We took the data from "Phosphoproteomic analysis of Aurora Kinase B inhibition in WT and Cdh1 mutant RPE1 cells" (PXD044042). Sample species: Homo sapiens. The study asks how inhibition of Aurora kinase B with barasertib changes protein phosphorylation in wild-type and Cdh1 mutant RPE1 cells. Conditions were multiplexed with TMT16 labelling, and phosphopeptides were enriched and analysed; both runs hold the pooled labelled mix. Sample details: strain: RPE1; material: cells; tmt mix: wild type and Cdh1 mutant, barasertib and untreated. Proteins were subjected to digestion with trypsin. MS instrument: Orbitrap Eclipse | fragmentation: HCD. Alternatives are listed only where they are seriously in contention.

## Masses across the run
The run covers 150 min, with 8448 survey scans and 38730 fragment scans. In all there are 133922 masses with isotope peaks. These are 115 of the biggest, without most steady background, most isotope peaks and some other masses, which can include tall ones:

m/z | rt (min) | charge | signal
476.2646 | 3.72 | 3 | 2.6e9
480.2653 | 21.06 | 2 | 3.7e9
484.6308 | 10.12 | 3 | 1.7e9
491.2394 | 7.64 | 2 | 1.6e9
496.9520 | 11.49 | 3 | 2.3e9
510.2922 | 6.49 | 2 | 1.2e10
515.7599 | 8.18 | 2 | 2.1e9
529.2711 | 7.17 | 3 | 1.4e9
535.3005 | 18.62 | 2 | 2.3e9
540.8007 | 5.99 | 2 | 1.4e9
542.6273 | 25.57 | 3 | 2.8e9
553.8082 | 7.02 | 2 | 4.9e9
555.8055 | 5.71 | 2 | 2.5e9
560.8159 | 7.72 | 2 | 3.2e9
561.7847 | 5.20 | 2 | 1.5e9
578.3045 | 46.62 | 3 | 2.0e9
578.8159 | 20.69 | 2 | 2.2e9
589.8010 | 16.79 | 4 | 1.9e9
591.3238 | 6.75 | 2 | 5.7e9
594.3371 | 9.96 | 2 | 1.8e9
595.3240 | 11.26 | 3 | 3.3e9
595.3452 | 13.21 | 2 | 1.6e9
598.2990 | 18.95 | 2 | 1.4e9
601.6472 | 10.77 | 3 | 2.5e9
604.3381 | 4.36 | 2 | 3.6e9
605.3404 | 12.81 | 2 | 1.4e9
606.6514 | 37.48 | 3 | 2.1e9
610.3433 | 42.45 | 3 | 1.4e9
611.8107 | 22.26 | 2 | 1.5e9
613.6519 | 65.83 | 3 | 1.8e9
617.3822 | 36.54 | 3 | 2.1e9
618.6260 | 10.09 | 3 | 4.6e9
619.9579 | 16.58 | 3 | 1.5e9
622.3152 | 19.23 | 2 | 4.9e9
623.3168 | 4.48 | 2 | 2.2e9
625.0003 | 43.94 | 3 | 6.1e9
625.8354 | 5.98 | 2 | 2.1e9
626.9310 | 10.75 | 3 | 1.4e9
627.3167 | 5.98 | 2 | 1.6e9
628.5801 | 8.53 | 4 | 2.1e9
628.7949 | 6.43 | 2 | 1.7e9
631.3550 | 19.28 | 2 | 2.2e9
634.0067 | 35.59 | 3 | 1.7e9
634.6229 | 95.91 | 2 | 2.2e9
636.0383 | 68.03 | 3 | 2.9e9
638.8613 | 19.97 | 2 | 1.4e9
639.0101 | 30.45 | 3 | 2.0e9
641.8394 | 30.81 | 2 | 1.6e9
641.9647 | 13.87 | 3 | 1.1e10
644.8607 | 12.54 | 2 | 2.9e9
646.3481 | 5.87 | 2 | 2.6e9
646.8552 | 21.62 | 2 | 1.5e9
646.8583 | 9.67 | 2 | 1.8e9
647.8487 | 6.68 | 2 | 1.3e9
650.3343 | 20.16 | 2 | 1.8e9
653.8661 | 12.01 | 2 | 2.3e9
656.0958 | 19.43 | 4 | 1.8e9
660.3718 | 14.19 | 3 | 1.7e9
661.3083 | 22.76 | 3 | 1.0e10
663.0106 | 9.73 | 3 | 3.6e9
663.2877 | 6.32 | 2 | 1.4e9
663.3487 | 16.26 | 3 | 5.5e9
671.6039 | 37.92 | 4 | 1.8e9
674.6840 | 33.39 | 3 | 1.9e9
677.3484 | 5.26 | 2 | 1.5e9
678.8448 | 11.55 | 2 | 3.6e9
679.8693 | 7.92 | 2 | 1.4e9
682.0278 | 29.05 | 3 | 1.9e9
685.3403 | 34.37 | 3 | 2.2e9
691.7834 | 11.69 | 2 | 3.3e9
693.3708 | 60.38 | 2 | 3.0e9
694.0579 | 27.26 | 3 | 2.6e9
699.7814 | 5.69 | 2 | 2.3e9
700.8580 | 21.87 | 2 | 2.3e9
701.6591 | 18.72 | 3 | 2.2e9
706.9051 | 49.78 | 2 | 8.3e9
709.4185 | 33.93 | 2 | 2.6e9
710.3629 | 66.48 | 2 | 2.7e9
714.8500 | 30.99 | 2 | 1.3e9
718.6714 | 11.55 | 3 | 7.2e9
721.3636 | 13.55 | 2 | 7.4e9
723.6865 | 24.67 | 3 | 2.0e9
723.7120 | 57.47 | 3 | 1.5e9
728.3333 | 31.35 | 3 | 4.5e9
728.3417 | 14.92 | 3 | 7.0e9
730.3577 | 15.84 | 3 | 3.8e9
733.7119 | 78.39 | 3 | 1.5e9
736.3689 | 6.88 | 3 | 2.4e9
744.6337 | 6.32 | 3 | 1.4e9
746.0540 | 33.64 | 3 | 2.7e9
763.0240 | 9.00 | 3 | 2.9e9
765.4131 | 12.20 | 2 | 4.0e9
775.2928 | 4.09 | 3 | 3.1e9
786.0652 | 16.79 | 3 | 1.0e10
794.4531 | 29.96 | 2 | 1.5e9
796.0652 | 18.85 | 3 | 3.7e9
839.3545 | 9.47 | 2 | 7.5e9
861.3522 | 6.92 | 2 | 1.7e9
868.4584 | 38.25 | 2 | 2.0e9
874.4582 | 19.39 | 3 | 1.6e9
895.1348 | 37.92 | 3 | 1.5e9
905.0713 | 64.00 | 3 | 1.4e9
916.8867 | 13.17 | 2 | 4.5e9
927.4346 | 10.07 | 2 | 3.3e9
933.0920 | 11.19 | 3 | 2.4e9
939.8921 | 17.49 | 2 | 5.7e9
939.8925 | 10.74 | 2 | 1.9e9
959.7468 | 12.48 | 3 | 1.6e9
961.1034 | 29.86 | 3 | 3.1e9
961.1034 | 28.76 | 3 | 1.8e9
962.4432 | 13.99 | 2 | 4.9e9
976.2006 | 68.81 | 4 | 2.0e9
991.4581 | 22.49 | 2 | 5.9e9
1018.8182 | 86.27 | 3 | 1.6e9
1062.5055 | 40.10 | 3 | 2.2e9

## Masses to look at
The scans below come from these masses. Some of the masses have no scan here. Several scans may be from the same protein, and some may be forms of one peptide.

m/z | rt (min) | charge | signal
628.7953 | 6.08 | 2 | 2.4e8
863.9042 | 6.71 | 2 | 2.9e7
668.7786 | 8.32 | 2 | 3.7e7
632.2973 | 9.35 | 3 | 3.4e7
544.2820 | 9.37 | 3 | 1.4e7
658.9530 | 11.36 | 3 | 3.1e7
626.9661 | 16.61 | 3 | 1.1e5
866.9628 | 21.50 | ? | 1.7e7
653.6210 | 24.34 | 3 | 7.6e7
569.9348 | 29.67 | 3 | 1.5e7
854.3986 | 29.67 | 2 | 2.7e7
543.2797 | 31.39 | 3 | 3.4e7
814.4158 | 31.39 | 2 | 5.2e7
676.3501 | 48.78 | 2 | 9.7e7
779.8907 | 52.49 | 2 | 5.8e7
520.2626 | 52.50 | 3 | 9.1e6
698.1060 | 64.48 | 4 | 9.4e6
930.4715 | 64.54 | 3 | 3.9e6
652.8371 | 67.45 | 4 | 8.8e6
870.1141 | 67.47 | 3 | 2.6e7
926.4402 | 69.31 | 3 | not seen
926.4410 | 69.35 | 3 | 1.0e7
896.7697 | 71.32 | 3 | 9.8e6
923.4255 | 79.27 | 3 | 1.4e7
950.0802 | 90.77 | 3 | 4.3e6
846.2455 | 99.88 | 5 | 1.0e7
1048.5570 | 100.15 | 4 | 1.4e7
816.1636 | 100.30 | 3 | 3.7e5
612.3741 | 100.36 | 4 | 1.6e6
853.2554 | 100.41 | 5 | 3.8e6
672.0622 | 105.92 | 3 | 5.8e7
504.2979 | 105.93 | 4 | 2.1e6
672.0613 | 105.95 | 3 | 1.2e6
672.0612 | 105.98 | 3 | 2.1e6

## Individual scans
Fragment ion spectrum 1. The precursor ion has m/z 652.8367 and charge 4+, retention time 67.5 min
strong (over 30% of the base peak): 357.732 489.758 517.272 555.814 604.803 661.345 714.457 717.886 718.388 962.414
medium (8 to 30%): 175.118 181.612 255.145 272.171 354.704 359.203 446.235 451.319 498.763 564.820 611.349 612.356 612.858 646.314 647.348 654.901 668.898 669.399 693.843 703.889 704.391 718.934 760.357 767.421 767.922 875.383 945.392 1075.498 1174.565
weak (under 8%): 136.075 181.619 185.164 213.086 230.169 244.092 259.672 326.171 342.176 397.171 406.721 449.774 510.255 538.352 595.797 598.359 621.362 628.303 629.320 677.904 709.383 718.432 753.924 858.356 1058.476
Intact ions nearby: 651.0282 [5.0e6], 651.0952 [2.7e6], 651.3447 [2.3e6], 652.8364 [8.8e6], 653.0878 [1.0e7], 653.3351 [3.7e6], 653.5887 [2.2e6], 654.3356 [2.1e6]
Assignment: [TMTpro]-GRLT[Phospho]PSPDIIVLSDNEASSPR
Match confidence: 98%
Protein: Transcriptional repressor p66-beta (GATAD2B, Q8WXI9)
Annotated peaks: y1 at 175.118, y2 at 272.171, y3 at 359.203, y4 at 446.235, y5 at 517.272, y6 at 646.314, y7 at 760.357, y8 at 875.383, y9 at 962.414, y10 at 1075.498, y11 at 1174.565, b2^2 at 259.672, b4^2 at 406.721, b6^2 at 498.763, b8^2 at 604.803, b9^2 at 661.345, b10^2 at 717.886, b11^2 at 767.421, y2-17 at 255.145, y3-17 at 342.176, y6-18 at 628.303, y8-17 at 858.356, y9-17 at 945.392, y10-17 at 1058.476, b4-98 at 714.457, b4-98^2 at 357.732, b6-98^2 at 449.774, b6-18^2 at 489.758, b8-98^2 at 555.814, b8-18^2 at 595.797, b9-98^2 at 612.356, b10-98^2 at 668.898, b11-98^2 at 718.432, int(PD) at 213.086, int(NE) at 244.092, int(PDI) at 326.171, int(PSPD) at 397.171, int(PSPDI) at 510.255, b9-98^2 isotope at 612.858, b10-98^2 isotope at 669.399, b10^2 isotope at 718.388, b11-98^2 isotope at 718.934, b11^2 isotope at 767.922

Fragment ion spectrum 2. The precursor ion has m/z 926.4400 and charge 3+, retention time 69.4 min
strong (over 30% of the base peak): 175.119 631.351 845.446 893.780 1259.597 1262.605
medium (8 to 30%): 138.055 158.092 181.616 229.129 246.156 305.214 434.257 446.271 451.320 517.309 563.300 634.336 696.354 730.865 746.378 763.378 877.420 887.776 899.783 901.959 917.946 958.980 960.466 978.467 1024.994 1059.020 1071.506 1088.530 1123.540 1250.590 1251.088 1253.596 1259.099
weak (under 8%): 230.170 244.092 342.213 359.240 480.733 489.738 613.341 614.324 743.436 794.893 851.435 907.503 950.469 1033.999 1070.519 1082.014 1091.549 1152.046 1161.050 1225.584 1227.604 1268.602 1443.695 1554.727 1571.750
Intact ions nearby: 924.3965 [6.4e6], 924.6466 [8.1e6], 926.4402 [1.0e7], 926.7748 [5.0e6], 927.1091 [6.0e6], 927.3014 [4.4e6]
Assignment: [TMTpro]-EEAENTLQS[Phospho]FRQDVDNASLAR
Match confidence: 99%
Protein: Vimentin (VIM, P08670)
Annotated peaks: y1 at 175.119, y2 at 246.156, y3 at 359.240, y4 at 446.271, y5 at 517.309, y6 at 631.351, y7 at 746.378, y8 at 845.446, y9 at 960.466, y10 at 1088.530, y12^2 at 696.354, b1 at 434.257, b2 at 563.300, b3 at 634.336, b4 at 763.378, b5 at 877.420, b6 at 978.467, b7 at 1091.549, y1-17 at 158.092, y2-17 at 229.129, y3-17 at 342.213, y6-18 at 613.341, y6-17 at 614.324, y10-18 at 1070.519, y10-17 at 1071.506, y11-17 at 1227.604, y13-98^2 at 730.865, y14-98^2 at 794.893, y15-98^2 at 851.435, y16-98^2 at 901.959, y17-98^2 at 958.980, y19-98^2 at 1059.020, y20-98^2 at 1123.540, b13-98^2 at 917.946, b15-98^2 at 1024.994, b16-98^2 at 1082.014, b18-98^2 at 1161.050, a6 at 950.469, precursor-98^3 at 893.780, int(EN) at 244.092, whole tag at 305.214

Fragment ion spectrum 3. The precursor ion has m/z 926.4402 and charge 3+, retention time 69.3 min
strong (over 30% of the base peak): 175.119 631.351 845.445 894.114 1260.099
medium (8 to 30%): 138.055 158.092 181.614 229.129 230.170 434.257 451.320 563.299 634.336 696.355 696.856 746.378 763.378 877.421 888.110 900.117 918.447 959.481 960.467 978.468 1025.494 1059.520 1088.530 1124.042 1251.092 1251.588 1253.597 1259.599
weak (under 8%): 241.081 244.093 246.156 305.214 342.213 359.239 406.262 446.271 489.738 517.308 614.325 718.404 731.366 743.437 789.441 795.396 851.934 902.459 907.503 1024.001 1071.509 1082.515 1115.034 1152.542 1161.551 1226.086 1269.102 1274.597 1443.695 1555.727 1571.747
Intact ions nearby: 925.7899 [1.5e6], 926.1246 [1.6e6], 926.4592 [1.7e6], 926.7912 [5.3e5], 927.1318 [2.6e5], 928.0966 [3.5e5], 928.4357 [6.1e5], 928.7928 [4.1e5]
The same precursor as scan 2 and at about the same time. The peaks in common include that scan's y4, y5, y6, y7, y8, y9, y10 and y12^2.
Assignment: [TMTpro]-EEAENTLQS[Phospho]FRQDVDNASLAR
Match confidence: 98%
Protein: Vimentin (VIM, P08670)
Annotated peaks: y1 at 175.119, y2 at 246.156, y3 at 359.239, y4 at 446.271, y5 at 517.308, y6 at 631.351, y7 at 746.378, y8 at 845.445, y9 at 960.467, y10 at 1088.530, y12^2 at 696.355, b1 at 434.257, b2 at 563.299, b3 at 634.336, b4 at 763.378, b5 at 877.421, b6 at 978.468, y1-17 at 158.092, y2-17 at 229.129, y3-17 at 342.213, y6-17 at 614.325, y10-17 at 1071.509, a1 at 406.262, whole tag at 305.214

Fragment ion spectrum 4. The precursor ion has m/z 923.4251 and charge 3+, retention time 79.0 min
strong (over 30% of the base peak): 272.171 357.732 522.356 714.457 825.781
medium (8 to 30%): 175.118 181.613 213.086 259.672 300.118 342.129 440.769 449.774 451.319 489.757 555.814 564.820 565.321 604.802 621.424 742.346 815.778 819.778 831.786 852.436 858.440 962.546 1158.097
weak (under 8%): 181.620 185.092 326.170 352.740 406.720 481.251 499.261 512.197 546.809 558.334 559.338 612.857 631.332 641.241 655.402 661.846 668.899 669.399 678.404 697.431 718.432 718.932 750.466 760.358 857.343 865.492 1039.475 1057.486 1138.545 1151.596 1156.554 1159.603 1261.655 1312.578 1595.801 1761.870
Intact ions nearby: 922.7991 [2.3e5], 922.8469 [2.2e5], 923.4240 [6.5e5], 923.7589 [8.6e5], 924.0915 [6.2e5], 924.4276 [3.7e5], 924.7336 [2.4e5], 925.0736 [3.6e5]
Relative to scan 1, this peptide measures about 159.94 Da heavier. The peaks in common include scan 1's b2^2, b4^2, b8^2, y1 and y2.
Assignment: [TMTpro]-GRLT[Phospho]PSPDIIVLS[Phospho]DNEASS[Phospho]PR
Match confidence: 90%
Not ruled out: [TMTpro]-GRLT[Phospho]PSPDIIVLS[Phospho]DNEAS[Phospho]SPR (10%)
Localization is not certain.
Protein: Transcriptional repressor p66-beta (GATAD2B, Q8WXI9)
Annotated peaks under the best match: y1 at 175.118, y2 at 272.171, b2^2 at 259.672, b4^2 at 406.720, b8^2 at 604.802, y5-98 at 499.261, y7-98 at 742.346, b4-98 at 714.457, b4-98^2 at 357.732, b6-98^2 at 449.774, b6-18^2 at 489.757, b8-98^2 at 555.814, b10-98^2 at 668.899, b11-98^2 at 718.432, b18-18^2 at 1156.554, int(SPD) at 300.118, int(PDI) at 326.170, b10-98^2 isotope at 669.399, b11-98^2 isotope at 718.932

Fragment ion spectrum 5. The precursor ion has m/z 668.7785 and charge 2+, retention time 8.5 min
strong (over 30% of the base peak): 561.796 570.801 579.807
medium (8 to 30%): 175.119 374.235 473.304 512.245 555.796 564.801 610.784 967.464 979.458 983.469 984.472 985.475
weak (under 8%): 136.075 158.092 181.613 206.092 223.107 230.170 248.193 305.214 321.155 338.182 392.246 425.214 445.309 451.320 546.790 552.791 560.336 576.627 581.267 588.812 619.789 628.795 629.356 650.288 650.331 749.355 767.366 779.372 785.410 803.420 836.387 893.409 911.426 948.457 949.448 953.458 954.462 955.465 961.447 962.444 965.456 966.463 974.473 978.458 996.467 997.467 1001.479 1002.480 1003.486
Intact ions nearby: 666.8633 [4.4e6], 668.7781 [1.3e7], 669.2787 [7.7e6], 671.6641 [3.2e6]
Assignment: [TMTpro]-S[Phospho]VSS[Phospho]SSYR
Match confidence: 80%
Protein: Vimentin (VIM, P08670), if the peptide is right
Annotated peaks: y1 at 175.119, y2 at 338.182, y3 at 425.214, y4 at 512.245, y1-17 at 158.092, y2-17 at 321.155, y5-98 at 581.267, y7-98 at 767.366, b2-98 at 473.304, b3-98 at 560.336, precursor-98^2 at 619.789, imm(Y) at 136.075, whole tag at 305.214

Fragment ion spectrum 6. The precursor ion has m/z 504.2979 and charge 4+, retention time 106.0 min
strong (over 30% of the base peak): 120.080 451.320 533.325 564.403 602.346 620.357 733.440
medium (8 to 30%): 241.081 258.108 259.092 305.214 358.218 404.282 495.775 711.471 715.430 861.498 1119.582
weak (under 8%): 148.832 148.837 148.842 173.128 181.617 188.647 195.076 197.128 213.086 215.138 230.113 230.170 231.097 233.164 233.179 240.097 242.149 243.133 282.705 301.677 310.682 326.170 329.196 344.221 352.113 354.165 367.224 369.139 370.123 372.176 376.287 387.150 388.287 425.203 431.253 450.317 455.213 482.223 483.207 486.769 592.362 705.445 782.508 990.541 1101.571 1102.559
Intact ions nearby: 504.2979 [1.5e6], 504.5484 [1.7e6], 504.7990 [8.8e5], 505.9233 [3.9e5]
Assignment: [TMTpro]-VESLQEEIAFLK[TMTpro]
Match confidence: 99%
Protein: Vimentin (VIM, P08670)
Annotated peaks: y1 at 451.320, y2 at 564.403, y2^2 at 282.705, y3 at 711.471, y4 at 782.508, b1 at 404.282, b2 at 533.325, b3 at 620.357, b4 at 733.440, b5 at 861.498, b6 at 990.541, b7 at 1119.582, b3-18 at 602.346, b4-18 at 715.430, b7-18 at 1101.571, b7-17 at 1102.559, a1 at 376.287, a3 at 592.362, a4 at 705.445, int(EI-28) at 215.138, int(QE-28) at 230.113, int(EE-28) at 231.097, int(QE-18) at 240.097, int(EE-18) at 241.081, int(LQ) at 242.149, int(EI) at 243.133, int(QE) at 258.108, int(EE) at 259.092, int(EEI-18) at 354.165, int(QEE-18) at 369.139, int(EEI) at 372.176, int(QEE) at 387.150, imm(F) at 120.080, whole tag at 305.214

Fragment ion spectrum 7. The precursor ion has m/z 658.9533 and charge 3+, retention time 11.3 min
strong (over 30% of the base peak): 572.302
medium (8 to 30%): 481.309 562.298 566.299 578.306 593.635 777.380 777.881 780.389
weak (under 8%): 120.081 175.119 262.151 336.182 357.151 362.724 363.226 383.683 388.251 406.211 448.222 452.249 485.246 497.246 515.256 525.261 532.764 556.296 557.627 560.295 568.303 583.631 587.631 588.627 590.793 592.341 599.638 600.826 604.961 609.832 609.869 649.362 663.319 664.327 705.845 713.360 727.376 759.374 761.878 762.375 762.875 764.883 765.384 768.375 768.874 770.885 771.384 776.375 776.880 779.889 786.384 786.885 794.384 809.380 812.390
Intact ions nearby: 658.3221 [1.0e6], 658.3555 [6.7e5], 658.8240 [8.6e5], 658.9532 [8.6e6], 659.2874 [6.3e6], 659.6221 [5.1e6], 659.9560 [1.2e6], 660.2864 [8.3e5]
Assignment: [TMTpro]-M[Oxidation]FGGPGTAS[Phospho]RPSS[Phospho]SR
Match confidence: 35%
Not ruled out: [TMTpro]-M[Oxidation]FGGPGTAS[Phospho]RPS[Phospho]SSR (25%); [TMTpro]-M[Oxidation]FGGPGT[Phospho]ASRPSS[Phospho]SR (15%); [TMTpro]-M[Oxidation]FGGPGT[Phospho]ASRPS[Phospho]SSR (10%)
Localization is not certain.
Protein: Vimentin (VIM, P08670), if the peptide is right
Annotated peaks under the best match: y1 at 175.119, y2 at 262.151, b1 at 452.249, b4 at 713.360, y5-98 at 515.256, y6-98^2 at 336.182, b3-64 at 592.341, b4-64 at 649.362, imm(F) at 120.081

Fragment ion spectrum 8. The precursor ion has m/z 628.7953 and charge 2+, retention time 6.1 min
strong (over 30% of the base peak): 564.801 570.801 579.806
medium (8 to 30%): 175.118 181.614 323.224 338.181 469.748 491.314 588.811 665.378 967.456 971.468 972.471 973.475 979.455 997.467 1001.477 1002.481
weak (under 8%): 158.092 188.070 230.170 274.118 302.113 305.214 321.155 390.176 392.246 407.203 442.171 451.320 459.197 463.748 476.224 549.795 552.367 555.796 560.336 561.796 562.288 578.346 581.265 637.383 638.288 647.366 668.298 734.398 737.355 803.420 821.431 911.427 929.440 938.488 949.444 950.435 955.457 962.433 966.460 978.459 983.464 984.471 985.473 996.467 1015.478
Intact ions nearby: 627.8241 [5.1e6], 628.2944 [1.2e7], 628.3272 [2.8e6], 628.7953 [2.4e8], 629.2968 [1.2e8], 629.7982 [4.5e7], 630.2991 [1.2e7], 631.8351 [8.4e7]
Assignment: [TMTpro]-SVSSSS[Phospho]YR
Match confidence: 85%
Not ruled out: [TMTpro]-SVSSS[Phospho]SYR (10%)
Localization is not certain.
Protein: Vimentin (VIM, P08670)
Annotated peaks under the best match: y1 at 175.118, y2 at 338.181, b1 at 392.246, b2 at 491.314, b3 at 578.346, b4 at 665.378, y1-17 at 158.092, y2-17 at 321.155, y3-98 at 407.203, y5-98 at 581.265, y6-98 at 668.298, b3-18 at 560.336, b4-18 at 647.366, b5-18 at 734.398, b6-98 at 821.431, a4 at 637.383, precursor-98^2 at 579.806, whole tag at 305.214

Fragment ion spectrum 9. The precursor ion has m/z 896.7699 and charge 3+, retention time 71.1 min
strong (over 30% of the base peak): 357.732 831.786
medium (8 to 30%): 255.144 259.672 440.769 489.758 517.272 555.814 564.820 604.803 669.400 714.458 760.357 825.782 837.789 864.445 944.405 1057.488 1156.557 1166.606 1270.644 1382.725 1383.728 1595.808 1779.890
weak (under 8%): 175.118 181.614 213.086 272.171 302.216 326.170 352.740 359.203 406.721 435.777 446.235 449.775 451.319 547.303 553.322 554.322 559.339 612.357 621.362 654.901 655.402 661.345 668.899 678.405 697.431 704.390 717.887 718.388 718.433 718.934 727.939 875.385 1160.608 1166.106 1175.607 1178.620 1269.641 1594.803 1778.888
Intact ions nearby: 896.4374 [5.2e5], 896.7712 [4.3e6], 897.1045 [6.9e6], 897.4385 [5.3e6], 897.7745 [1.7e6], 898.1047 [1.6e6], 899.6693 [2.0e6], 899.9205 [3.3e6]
Relative to scan 4, this peptide measures about 79.97 Da lighter. Shared peaks include that scan's b2^2, b4^2, b8^2, y1 and y2.
Assignment: [TMTpro]-GRLT[Phospho]PSPDIIVLS[Phospho]DNEASSPR
Match confidence: 99%
Protein: Transcriptional repressor p66-beta (GATAD2B, Q8WXI9)
Annotated peaks: y1 at 175.118, y2 at 272.171, y3 at 359.203, y4 at 446.235, y5 at 517.272, y7 at 760.357, y8 at 875.385, b2^2 at 259.672, b4^2 at 406.721, b8^2 at 604.803, b9^2 at 661.345, b10^2 at 717.887, y2-17 at 255.144, y9-98 at 944.405, y10-98 at 1057.488, y11-98 at 1156.557, y12-98 at 1269.641, y13-98 at 1382.725, y15-98 at 1594.803, y17-98 at 1778.888, b4-98 at 714.458, b4-98^2 at 357.732, b6-98^2 at 449.775, b6-18^2 at 489.758, b8-98^2 at 555.814, b9-98^2 at 612.357, b10-98^2 at 668.899, b11-98^2 at 718.433, int(PD) at 213.086, int(PDI) at 326.170, b10-98^2 isotope at 669.400, b10^2 isotope at 718.388, b11-98^2 isotope at 718.934, y12-98 isotope at 1270.644, y13-98 isotope at 1383.728

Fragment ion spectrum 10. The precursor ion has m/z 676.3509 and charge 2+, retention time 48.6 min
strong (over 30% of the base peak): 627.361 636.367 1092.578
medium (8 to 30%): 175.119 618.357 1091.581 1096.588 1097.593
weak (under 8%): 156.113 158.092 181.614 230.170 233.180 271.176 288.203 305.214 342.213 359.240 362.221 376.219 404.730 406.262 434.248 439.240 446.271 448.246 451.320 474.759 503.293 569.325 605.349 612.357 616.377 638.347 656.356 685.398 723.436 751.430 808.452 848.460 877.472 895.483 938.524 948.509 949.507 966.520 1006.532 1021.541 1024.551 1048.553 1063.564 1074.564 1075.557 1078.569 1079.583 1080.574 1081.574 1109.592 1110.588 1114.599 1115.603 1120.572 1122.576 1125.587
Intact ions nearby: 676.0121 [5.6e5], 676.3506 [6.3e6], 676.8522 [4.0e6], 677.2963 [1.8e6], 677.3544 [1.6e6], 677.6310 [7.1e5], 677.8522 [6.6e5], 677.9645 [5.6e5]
Assignment: [TMTpro]-TYS[Phospho]LGSALR
Match confidence: 99%
Protein: Vimentin (VIM, P08670)
Annotated peaks: y1 at 175.119, y2 at 288.203, y3 at 359.240, y4 at 446.271, y5 at 503.293, y6 at 616.377, b1 at 406.262, b2 at 569.325, y1-17 at 158.092, y2-17 at 271.176, y3-17 at 342.213, y7-98 at 685.398, y8-98 at 848.460, b3-98 at 638.347, b4-98 at 751.430, b5-98 at 808.452, b6-98 at 895.483, b7-98 at 966.520, precursor-98^2 at 627.361, whole tag at 305.214

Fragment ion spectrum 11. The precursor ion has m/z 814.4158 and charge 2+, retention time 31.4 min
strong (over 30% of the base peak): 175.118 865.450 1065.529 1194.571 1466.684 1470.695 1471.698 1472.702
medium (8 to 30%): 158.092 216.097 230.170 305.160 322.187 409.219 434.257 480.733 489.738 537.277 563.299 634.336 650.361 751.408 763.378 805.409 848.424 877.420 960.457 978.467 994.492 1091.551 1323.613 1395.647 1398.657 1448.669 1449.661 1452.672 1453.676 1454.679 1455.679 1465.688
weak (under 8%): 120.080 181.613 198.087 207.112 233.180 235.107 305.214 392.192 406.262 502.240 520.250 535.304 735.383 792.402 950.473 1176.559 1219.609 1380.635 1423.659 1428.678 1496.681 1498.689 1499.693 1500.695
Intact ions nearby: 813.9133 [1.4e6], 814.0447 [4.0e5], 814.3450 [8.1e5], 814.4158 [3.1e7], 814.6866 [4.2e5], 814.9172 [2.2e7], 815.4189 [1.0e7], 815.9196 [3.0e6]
Against scan 2, this peptide measures about 1149.48 Da lighter. Recurring here: scan 2's b1, b2, b3, b4, b5, b6, b7 and y1.
Assignment: [TMTpro]-EEAENTLQSFR
Match confidence: 99%
Protein: Vimentin (VIM, P08670)
Annotated peaks: y1 at 175.118, y2 at 322.187, y3 at 409.219, y4 at 537.277, y5 at 650.361, y6 at 751.408, y7 at 865.450, y8 at 994.492, y9 at 1065.529, y10 at 1194.571, b1 at 434.257, b2 at 563.299, b3 at 634.336, b4 at 763.378, b5 at 877.420, b6 at 978.467, b7 at 1091.551, b8 at 1219.609, y1-17 at 158.092, y2-17 at 305.160, y3-17 at 392.192, y4-17 at 520.250, y7-17 at 848.424, y10-18 at 1176.559, b6-18 at 960.457, a1 at 406.262, a2 at 535.304, a4 at 735.383, a6 at 950.473, precursor-18^2 at 805.409, int(NT-18) at 198.087, int(SF-28) at 207.112, int(NT) at 216.097, int(SF) at 235.107, imm(F) at 120.080, whole tag at 305.214

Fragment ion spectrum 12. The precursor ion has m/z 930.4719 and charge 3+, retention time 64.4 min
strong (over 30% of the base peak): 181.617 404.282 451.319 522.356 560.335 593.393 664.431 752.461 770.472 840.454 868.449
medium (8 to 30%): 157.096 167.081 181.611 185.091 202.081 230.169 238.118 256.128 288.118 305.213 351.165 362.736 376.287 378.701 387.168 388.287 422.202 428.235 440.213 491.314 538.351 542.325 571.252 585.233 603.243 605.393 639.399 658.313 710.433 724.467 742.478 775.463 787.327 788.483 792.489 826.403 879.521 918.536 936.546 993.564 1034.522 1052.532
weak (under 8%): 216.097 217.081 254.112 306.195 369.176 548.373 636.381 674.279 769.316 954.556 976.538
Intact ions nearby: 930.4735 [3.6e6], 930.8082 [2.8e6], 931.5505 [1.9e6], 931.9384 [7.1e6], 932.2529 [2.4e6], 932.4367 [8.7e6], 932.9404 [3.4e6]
Assignment: [TMTpro]-VSS[Phospho]PLPSPSAMTDAANSQAAAK[TMTpro]
Match confidence: 98%
Protein: Transcriptional repressor p66-beta (GATAD2B, Q8WXI9)
Annotated peaks: y1 at 451.319, y2 at 522.356, y3 at 593.393, y4 at 664.431, y5 at 792.489, y6 at 879.521, y7 at 993.564, b1 at 404.282, b2 at 491.314, b3 at 658.313, b5 at 868.449, b7 at 1052.532, y5-17 at 775.463, y7-17 at 976.538, b3-98 at 560.335, b5-98 at 770.472, b7-98 at 954.556, b7-18 at 1034.522, a1 at 376.287, a5 at 840.454, int(PS-28) at 157.096, int(PS-18) at 167.081, int(PS) at 185.091, int(NS) at 202.081, int(SQ) at 216.097, int(TD) at 217.081, int(PSA-18) at 238.118, int(PSA) at 256.128, int(TDA) at 288.118, int(PSPS) at 369.176, int(PSAM) at 387.168, int(PSPSA) at 440.213, int(PSPSAM) at 571.252, int(PSAMTD) at 603.243, whole tag at 305.213

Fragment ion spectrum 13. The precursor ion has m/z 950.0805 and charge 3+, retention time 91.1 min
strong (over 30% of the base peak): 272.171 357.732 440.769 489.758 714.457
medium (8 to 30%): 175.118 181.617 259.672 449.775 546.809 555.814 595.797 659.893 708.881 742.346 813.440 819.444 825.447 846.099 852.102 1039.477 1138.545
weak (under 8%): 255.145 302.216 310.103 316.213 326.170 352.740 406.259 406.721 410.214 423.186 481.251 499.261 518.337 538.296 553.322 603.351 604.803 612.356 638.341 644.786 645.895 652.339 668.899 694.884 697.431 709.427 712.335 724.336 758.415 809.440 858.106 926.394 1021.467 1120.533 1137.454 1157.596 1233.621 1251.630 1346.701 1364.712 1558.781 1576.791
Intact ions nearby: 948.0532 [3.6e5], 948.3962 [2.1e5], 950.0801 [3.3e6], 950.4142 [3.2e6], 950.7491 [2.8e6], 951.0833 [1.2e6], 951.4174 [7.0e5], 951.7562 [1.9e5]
Compared with scan 4, the neutral mass is about 79.97 Da heavier. The peaks in common include that scan's b2^2, b4^2, y1 and y2. Shifted by that mass, divided by the ion's charge: that scan's b8^2 to 644.786.
Assignment: [TMTpro]-GRLT[Phospho]PS[Phospho]PDIIVLS[Phospho]DNEASS[Phospho]PR
Match confidence: 95%
Protein: Transcriptional repressor p66-beta (GATAD2B, Q8WXI9)
Annotated peaks: y1 at 175.118, y2 at 272.171, b2 at 518.337, b2^2 at 259.672, b3^2 at 316.213, b4^2 at 406.721, b8^2 at 644.786, y2-17 at 255.145, y5-98 at 499.261, y7-98 at 742.346, y10-98 at 1137.454, b4-98 at 714.457, b4-98^2 at 357.732, b5-98^2 at 406.259, b6-98^2 at 489.758, b8-98^2 at 595.797, b9-98^2 at 652.339, b10-98^2 at 708.881, b11-98^2 at 758.415, int(PDI) at 326.170

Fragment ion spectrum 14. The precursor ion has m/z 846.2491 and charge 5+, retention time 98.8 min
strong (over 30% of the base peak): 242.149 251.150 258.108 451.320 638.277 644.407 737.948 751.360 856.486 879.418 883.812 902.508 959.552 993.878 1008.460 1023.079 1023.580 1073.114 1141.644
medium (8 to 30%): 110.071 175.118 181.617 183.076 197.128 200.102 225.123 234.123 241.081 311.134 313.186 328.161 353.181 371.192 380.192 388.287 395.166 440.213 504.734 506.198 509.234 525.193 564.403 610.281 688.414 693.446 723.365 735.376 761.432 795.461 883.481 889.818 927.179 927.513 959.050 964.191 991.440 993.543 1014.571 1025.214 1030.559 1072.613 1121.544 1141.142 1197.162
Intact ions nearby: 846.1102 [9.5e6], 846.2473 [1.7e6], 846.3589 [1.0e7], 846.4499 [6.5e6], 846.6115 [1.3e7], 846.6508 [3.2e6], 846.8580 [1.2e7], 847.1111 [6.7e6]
Assignment: LHEEEIQELQAQIQEQHVQIDVDVSK[TMTpro]PDLTAALR
Match confidence: 99%
Protein: Vimentin (VIM, P08670)
Annotated peaks: y1 at 175.118, y6 at 644.407, y8 at 856.486, y10^2 at 688.414, y11^2 at 737.948, y12^2 at 795.461, y14^2 at 902.508, y15^2 at 959.050, y16^2 at 1023.079, y17^2 at 1072.613, y18^2 at 1141.142, y22^3 at 927.179, y24^3 at 993.543, b2 at 251.150, b3 at 380.192, b4 at 509.234, b5 at 638.277, b6 at 751.360, b7 at 879.418, b7^2 at 440.213, b8 at 1008.460, b8^2 at 504.734, b9 at 1121.544, y16-17^2 at 1014.571, b8-17 at 991.440, a5 at 610.281, a6 at 723.365, int(QA) at 200.102, int(IQ) at 242.149, int(QE) at 258.108, int(LQA) at 313.186, int(QAQ) at 328.161, int(EIQ-18) at 353.181, int(EIQ) at 371.192, int(EQH) at 395.166, int(HEEE) at 525.193, imm(H) at 110.071, y22^3 isotope at 927.513, y15^2 isotope at 959.552, y24^3 isotope at 993.878, y16^2 isotope at 1023.580, y17^2 isotope at 1073.114, y18^2 isotope at 1141.644

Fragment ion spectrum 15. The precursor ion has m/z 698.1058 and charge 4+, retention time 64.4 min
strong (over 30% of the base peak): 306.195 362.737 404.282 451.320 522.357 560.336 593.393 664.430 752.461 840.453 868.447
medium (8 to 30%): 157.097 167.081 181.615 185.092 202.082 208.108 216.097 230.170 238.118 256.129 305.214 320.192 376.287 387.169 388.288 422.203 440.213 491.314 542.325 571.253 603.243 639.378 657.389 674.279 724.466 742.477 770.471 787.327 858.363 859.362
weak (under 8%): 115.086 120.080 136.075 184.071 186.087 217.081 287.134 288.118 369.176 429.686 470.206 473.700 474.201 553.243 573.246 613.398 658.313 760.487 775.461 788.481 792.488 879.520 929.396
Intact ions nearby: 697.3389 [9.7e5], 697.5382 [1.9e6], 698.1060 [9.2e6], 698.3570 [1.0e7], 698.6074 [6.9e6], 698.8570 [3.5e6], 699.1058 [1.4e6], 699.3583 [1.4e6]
Same neutral mass as scan 12, at another charge and at about the same time. The peaks in common include scan 12's b3, b5, y1, y2, y3, y4, y5 and y6.
Assignment: [TMTpro]-VSS[Phospho]PLPSPSAMTDAANSQAAAK[TMTpro]
Match confidence: 98%
Protein: Transcriptional repressor p66-beta (GATAD2B, Q8WXI9)
Annotated peaks: y1 at 451.320, y2 at 522.357, y3 at 593.393, y4 at 664.430, y5 at 792.488, y6 at 879.520, b1 at 404.282, b2 at 491.314, b3 at 658.313, b5 at 868.447, y5-17 at 775.461, b3-98 at 560.336, b4-98 at 657.389, b5-98 at 770.471, a1 at 376.287, a5 at 840.453, int(PS-28) at 157.097, int(PS-18) at 167.081, int(NS-18) at 184.071, int(PS) at 185.092, int(AN) at 186.087, int(NS) at 202.082, int(SQ) at 216.097, int(TD) at 217.081, int(PSA-18) at 238.118, int(PSA) at 256.129, int(SQA) at 287.134, int(TDA) at 288.118, int(PSPS) at 369.176, int(PSAM) at 387.169, int(PSPSA) at 440.213, int(PSPSAM) at 571.253, int(PSAMTD) at 603.243, whole tag at 305.214

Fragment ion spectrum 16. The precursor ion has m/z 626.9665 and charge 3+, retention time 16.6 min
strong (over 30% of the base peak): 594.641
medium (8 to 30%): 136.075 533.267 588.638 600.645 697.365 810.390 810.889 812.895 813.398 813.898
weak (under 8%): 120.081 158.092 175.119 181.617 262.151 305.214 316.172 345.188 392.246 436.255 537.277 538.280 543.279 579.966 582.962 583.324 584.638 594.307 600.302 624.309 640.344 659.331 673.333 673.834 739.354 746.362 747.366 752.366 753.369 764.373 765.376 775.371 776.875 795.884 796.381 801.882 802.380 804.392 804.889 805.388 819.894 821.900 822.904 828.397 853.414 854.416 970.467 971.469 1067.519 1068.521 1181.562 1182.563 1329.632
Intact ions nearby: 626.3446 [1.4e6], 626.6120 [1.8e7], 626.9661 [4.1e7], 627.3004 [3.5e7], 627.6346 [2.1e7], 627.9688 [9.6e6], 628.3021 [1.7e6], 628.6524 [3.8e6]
Assignment: [TMTpro]-MFGGPGTAS[Phospho]RPSSSR
Match confidence: 60%
Not ruled out: [TMTpro]-MFGGPGT[Phospho]ASRPSSSR (25%)
Localization is not certain.
Protein: Vimentin (VIM, P08670)
Annotated peaks under the best match: y1 at 175.119, y2 at 262.151, y5 at 533.267, y6^2 at 345.188, b1 at 436.255, b2 at 583.324, b3 at 640.344, b4 at 697.365, y1-17 at 158.092, y14-98^2 at 673.333, precursor-98^3 at 594.307, imm(F) at 120.081, whole tag at 305.214

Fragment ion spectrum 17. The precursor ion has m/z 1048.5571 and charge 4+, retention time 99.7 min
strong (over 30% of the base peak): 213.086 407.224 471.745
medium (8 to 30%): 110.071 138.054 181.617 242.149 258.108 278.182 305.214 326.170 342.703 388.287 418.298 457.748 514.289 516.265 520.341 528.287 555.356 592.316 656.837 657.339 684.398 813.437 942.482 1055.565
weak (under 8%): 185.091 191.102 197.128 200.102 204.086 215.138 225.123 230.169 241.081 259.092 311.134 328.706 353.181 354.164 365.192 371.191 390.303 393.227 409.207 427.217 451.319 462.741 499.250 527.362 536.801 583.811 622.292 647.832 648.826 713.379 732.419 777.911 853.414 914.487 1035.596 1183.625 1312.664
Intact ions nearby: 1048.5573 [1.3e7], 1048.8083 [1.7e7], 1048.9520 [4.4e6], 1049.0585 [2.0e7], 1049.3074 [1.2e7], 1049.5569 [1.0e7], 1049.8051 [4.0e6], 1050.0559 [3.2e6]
Assignment: [TMTpro]-LHEEEIQELQAQIQEQHVQIDVDVSK[TMTpro]PDLTA
Match confidence: 90%
Protein: Vimentin (VIM, P08670)
Annotated peaks: y2 at 191.102, y5 at 516.265, y7 at 1035.596, b1 at 418.298, b2 at 555.356, b2^2 at 278.182, b3 at 684.398, b3^2 at 342.703, b4 at 813.437, b4^2 at 407.224, b5 at 942.482, b5^2 at 471.745, b6 at 1055.565, b6^2 at 528.287, b7 at 1183.625, b7^2 at 592.316, b8 at 1312.664, b8^2 at 656.837, b9^2 at 713.379, b5-18^2 at 462.741, b8-18^2 at 647.832, a1 at 390.303, a2 at 527.362, a5 at 914.487, int(PD-28) at 185.091, int(LT-18) at 197.128, int(QA) at 200.102, int(PD) at 213.086, int(LT) at 215.138, int(EE-18) at 241.081, int(IQ) at 242.149, int(QE) at 258.108, int(EE) at 259.092, int(PDL) at 326.170, int(EIQ-18) at 353.181, int(QHV) at 365.192, int(EIQ) at 371.191, int(PDLT) at 427.217, int(QELQ) at 499.250, int(SK[TMTpro]) at 520.341, int(SK[TMTpro]PD) at 732.419, imm(H) at 110.071, whole tag at 305.214, b8^2 isotope at 657.339

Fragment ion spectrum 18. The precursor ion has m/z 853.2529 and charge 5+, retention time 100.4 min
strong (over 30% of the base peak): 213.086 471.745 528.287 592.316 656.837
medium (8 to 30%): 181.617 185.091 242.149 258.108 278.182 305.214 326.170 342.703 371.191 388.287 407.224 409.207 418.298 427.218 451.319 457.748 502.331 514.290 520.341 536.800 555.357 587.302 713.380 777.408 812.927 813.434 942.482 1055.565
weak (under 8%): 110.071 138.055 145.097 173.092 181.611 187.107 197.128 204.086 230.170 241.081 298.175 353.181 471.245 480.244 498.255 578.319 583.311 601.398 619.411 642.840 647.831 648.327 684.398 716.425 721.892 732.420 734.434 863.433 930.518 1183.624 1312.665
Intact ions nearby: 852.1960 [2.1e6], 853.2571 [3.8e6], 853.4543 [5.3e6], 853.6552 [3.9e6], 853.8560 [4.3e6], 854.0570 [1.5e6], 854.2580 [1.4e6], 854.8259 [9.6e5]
Against scan 17, this peptide measures about 71.03 Da heavier. Recurring here: scan 17's b5^2, b6, b6^2, b7, b7^2, b8, b8^2 and b9^2. Shifted by that mass: scan 17's y5 to 587.302 (y6 here).
Assignment: [TMTpro]-LHEEEIQELQAQIQEQHVQIDVDVSK[TMTpro]PDLTAA
Match confidence: 90%
Protein: Vimentin (VIM, P08670)
Annotated peaks: y6 at 587.302, b1 at 418.298, b2 at 555.357, b2^2 at 278.182, b3 at 684.398, b3^2 at 342.703, b4 at 813.434, b4^2 at 407.224, b5 at 942.482, b5^2 at 471.745, b6 at 1055.565, b6^2 at 528.287, b7 at 1183.624, b7^2 at 592.316, b8 at 1312.665, b8^2 at 656.837, b9^2 at 713.380, b10^2 at 777.408, b11^2 at 812.927, b7-18^2 at 583.311, b8-18^2 at 647.831, b8-17^2 at 648.327, int(TA-28) at 145.097, int(TA) at 173.092, int(PD-28) at 185.091, int(VS) at 187.107, int(PD) at 213.086, int(IQ) at 242.149, int(QE) at 258.108, int(PDL) at 326.170, int(EIQ-18) at 353.181, int(EIQ) at 371.191, int(PDLT) at 427.218, int(PDLTA) at 498.255, int(SK[TMTpro]-18) at 502.331, int(SK[TMTpro]) at 520.341, int(VSK[TMTpro]-18) at 601.398, int(VSK[TMTpro]) at 619.411, int(SK[TMTpro]PD) at 732.420, int(DVSK[TMTpro]) at 734.434, imm(H) at 110.071, whole tag at 305.214

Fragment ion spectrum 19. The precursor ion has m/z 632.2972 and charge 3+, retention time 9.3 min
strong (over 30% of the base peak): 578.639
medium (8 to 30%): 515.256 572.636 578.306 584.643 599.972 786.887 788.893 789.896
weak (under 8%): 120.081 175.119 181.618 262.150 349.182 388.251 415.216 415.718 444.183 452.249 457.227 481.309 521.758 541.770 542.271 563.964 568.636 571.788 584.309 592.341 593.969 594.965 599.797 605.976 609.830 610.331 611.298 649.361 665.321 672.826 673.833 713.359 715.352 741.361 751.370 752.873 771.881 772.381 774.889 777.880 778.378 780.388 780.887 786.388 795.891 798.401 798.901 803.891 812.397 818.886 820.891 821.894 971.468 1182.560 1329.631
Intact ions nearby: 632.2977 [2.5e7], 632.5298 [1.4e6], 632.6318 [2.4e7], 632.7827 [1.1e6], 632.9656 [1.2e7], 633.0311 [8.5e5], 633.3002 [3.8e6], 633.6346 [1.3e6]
Assignment: [TMTpro]-M[Oxidation]FGGPGTASRPS[Phospho]SSR
Match confidence: 65%
Not ruled out: [TMTpro]-M[Oxidation]FGGPGTAS[Phospho]RPSSSR (20%)
Localization is not certain.
Protein: Vimentin (VIM, P08670)
Annotated peaks under the best match: y1 at 175.119, y2 at 262.150, y3 at 349.182, b1 at 452.249, b4 at 713.359, y5-98 at 515.256, y8-98^2 at 415.216, y13-98^2 at 599.797, b3-64 at 592.341, b4-64 at 649.361, imm(F) at 120.081

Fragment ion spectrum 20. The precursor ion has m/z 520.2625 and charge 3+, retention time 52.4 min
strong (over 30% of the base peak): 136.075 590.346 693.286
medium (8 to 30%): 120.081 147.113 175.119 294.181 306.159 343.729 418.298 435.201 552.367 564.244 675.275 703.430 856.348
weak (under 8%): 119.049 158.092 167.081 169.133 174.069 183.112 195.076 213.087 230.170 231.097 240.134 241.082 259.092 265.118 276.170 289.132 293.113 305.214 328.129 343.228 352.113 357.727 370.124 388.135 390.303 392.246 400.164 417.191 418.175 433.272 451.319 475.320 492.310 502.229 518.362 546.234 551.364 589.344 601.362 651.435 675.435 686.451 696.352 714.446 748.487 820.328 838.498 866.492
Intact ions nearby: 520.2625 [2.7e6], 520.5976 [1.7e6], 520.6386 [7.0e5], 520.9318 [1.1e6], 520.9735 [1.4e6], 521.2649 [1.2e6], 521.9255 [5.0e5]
Assignment: [TMTpro]-LGDLYEEEMR
Match confidence: 99%
Protein: Vimentin (VIM, P08670)
Annotated peaks: y1 at 175.119, y2 at 306.159, y3 at 435.201, y4 at 564.244, y5 at 693.286, y6 at 856.348, b1 at 418.298, b2 at 475.320, b3 at 590.346, b4 at 703.430, b5 at 866.492, y1-17 at 158.092, y2-17 at 289.132, y3-18 at 417.191, y3-17 at 418.175, y4-18 at 546.234, y5-18 at 675.275, a1 at 390.303, a4 at 675.435, a5 at 838.498, int(EE-28) at 231.097, int(EE-18) at 241.082, int(EE) at 259.092, int(YE-28) at 265.118, int(YE) at 293.113, int(EEE-18) at 370.124, int(EEE) at 388.135, imm(Y) at 136.075, whole tag at 305.214

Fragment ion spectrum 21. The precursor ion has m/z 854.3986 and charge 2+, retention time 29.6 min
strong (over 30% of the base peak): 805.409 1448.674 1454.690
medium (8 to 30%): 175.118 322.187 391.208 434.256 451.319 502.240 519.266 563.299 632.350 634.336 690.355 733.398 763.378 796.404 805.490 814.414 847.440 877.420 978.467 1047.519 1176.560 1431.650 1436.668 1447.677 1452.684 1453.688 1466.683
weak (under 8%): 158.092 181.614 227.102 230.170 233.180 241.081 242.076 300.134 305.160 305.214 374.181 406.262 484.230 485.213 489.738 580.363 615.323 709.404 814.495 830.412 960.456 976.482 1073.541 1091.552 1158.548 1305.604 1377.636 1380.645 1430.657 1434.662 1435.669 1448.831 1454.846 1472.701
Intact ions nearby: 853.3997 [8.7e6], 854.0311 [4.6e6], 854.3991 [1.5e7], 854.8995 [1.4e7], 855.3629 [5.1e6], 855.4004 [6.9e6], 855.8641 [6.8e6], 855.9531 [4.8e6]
Relative to scan 11, this peptide measures about 79.97 Da heavier. Recurring here: that scan's b2, b3, b4, b5, b6, b7, y1 and y2.
Assignment: [TMTpro]-EEAENTLQS[Phospho]FR
Match confidence: 99%
Protein: Vimentin (VIM, P08670)
Annotated peaks: y1 at 175.118, y2 at 322.187, b1 at 434.256, b2 at 563.299, b3 at 634.336, b4 at 763.378, b5 at 877.420, b6 at 978.467, b7 at 1091.552, y1-17 at 158.092, y2-17 at 305.160, y3-98 at 391.208, y4-98 at 519.266, y5-98 at 632.350, y6-98 at 733.398, y7-98 at 847.440, y8-98 at 976.482, y9-98 at 1047.519, y10-98 at 1176.560, b6-18 at 960.456, b7-18 at 1073.541, a1 at 406.262, precursor-98^2 at 805.409, whole tag at 305.214

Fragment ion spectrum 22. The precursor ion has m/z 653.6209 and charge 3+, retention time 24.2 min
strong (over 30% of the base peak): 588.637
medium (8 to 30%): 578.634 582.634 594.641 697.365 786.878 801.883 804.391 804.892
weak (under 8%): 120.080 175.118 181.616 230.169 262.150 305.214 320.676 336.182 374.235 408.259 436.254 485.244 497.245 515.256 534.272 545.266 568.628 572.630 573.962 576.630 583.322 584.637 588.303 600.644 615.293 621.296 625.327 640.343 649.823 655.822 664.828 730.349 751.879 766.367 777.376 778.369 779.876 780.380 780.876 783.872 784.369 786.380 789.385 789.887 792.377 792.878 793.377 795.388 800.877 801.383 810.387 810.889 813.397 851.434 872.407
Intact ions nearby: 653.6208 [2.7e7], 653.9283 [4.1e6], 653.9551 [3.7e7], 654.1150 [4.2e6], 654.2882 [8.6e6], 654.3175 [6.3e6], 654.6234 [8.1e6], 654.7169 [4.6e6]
Assignment: [TMTpro]-MFGGPGTAS[Phospho]RPSS[Phospho]SR
Match confidence: 35%
Not ruled out: [TMTpro]-MFGGPGTAS[Phospho]RPS[Phospho]SSR (25%); [TMTpro]-MFGGPGT[Phospho]ASRPSS[Phospho]SR (15%); [TMTpro]-MFGGPGT[Phospho]ASRPS[Phospho]SSR (10%)
Localization is not certain.
Protein: Vimentin (VIM, P08670)
Annotated peaks under the best match: y1 at 175.118, y2 at 262.150, b1 at 436.254, b2 at 583.322, b3 at 640.343, b4 at 697.365, b6 at 851.434, y5-98 at 515.256, y6-98^2 at 336.182, a1 at 408.259, imm(F) at 120.080, whole tag at 305.214

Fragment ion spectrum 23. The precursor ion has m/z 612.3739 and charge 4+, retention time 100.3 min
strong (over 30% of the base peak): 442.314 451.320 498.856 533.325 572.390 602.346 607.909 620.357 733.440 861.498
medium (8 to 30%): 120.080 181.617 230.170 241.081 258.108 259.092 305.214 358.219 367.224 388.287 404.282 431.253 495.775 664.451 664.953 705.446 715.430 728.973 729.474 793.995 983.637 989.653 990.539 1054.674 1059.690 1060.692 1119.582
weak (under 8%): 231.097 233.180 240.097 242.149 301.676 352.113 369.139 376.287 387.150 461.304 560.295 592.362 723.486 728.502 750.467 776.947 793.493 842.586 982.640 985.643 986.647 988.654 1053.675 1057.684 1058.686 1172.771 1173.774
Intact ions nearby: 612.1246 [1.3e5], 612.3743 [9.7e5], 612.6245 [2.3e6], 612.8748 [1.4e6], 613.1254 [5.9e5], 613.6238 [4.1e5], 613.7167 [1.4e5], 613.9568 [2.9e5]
Relative to scan 6, the neutral mass is about 432.30 Da heavier. The peaks in common include scan 6's b1, b2, b3, b4, b5, b6, b7 and y1. Shifted by that mass, divided by the ion's charge: that scan's y2^2 to 498.856 (y3^2 here).
Assignment: [TMTpro]-VESLQEEIAFLK[TMTpro]K[TMTpro]
Match confidence: 99%
Protein: Vimentin (VIM, P08670)
Annotated peaks: y1 at 451.320, y2^2 at 442.314, y3^2 at 498.856, y4^2 at 572.390, y5^2 at 607.909, y6^2 at 664.451, y7^2 at 728.973, y8^2 at 793.493, b1 at 404.282, b2 at 533.325, b3 at 620.357, b4 at 733.440, b5 at 861.498, b6 at 990.539, b7 at 1119.582, b3-18 at 602.346, b4-18 at 715.430, a1 at 376.287, a3 at 592.362, a4 at 705.446, int(EE-28) at 231.097, int(QE-18) at 240.097, int(EE-18) at 241.081, int(LQ) at 242.149, int(QE) at 258.108, int(EE) at 259.092, int(QEE-18) at 369.139, int(QEE) at 387.150, imm(F) at 120.080, whole tag at 305.214, y6^2 isotope at 664.953, y7^2 isotope at 729.474, y8^2 isotope at 793.995

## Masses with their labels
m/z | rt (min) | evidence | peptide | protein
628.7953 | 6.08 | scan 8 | [TMTpro]-SVSSSS[Phospho]YR (site uncertain) | VIM
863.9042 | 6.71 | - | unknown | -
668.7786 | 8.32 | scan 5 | [TMTpro]-S[Phospho]VSS[Phospho]SSYR (uncertain) | VIM, if the peptide is right
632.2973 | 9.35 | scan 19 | [TMTpro]-M[Oxidation]FGGPGTASRPS[Phospho]SSR (site uncertain) | VIM
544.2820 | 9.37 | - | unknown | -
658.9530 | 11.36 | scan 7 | [TMTpro]-M[Oxidation]FGGPGTAS[Phospho]RPSS[Phospho]SR (only a guess) | VIM, if the peptide is right
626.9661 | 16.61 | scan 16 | [TMTpro]-MFGGPGTAS[Phospho]RPSSSR (site uncertain) | VIM
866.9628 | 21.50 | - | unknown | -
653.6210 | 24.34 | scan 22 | [TMTpro]-MFGGPGTAS[Phospho]RPSS[Phospho]SR (site uncertain) | VIM
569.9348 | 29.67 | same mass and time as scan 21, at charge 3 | [TMTpro]-EEAENTLQS[Phospho]FR | VIM
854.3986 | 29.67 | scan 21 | [TMTpro]-EEAENTLQS[Phospho]FR | VIM
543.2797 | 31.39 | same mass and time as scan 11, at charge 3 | [TMTpro]-EEAENTLQSFR | VIM
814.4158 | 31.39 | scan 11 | [TMTpro]-EEAENTLQSFR | VIM
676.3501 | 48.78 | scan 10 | [TMTpro]-TYS[Phospho]LGSALR | VIM
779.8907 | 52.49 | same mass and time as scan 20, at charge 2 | [TMTpro]-LGDLYEEEMR | VIM
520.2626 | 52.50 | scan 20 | [TMTpro]-LGDLYEEEMR | VIM
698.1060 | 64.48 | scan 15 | [TMTpro]-VSS[Phospho]PLPSPSAMTDAANSQAAAK[TMTpro] | GATAD2B
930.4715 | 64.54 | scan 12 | [TMTpro]-VSS[Phospho]PLPSPSAMTDAANSQAAAK[TMTpro] | GATAD2B
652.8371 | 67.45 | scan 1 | [TMTpro]-GRLT[Phospho]PSPDIIVLSDNEASSPR | GATAD2B
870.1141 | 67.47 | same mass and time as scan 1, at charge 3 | [TMTpro]-GRLT[Phospho]PSPDIIVLSDNEASSPR | GATAD2B
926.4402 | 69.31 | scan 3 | [TMTpro]-EEAENTLQS[Phospho]FRQDVDNASLAR | VIM
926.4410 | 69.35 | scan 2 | [TMTpro]-EEAENTLQS[Phospho]FRQDVDNASLAR | VIM
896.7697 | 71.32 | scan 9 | [TMTpro]-GRLT[Phospho]PSPDIIVLS[Phospho]DNEASSPR | GATAD2B
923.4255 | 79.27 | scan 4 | [TMTpro]-GRLT[Phospho]PSPDIIVLS[Phospho]DNEASS[Phospho]PR (site uncertain) | GATAD2B
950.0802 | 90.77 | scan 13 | [TMTpro]-GRLT[Phospho]PS[Phospho]PDIIVLS[Phospho]DNEASS[Phospho]PR | GATAD2B
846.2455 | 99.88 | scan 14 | LHEEEIQELQAQIQEQHVQIDVDVSK[TMTpro]PDLTAALR | VIM
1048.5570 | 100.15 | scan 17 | [TMTpro]-LHEEEIQELQAQIQEQHVQIDVDVSK[TMTpro]PDLTA | VIM
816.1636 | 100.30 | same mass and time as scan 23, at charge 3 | [TMTpro]-VESLQEEIAFLK[TMTpro]K[TMTpro] | VIM
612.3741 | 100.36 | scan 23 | [TMTpro]-VESLQEEIAFLK[TMTpro]K[TMTpro] | VIM
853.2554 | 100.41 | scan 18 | [TMTpro]-LHEEEIQELQAQIQEQHVQIDVDVSK[TMTpro]PDLTAA | VIM
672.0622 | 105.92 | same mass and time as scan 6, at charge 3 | [TMTpro]-VESLQEEIAFLK[TMTpro] | VIM
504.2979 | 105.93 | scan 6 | [TMTpro]-VESLQEEIAFLK[TMTpro] | VIM
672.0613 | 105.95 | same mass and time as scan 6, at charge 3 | [TMTpro]-VESLQEEIAFLK[TMTpro] | VIM
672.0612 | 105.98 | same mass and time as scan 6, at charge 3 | [TMTpro]-VESLQEEIAFLK[TMTpro] | VIM

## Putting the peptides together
- Scans 1, 4, 9, 12, 13 and 15: 2 peptides of Transcriptional repressor p66-beta (GATAD2B, Q8WXI9). These scans cover residues 117-137 and 332-353 of its 593 residues.
- Scans 2, 3, 6, 8, 10, 11, 14, 16, 17, 18, 19, 20, 21, 22 and 23: 11 peptides of Vimentin (VIM, P08670). These scans cover residues 5-12, 14-28, 37-45, 146-155, 197-217 and 224-270 of its 466 residues. Scans 5 and 7 may belong here too.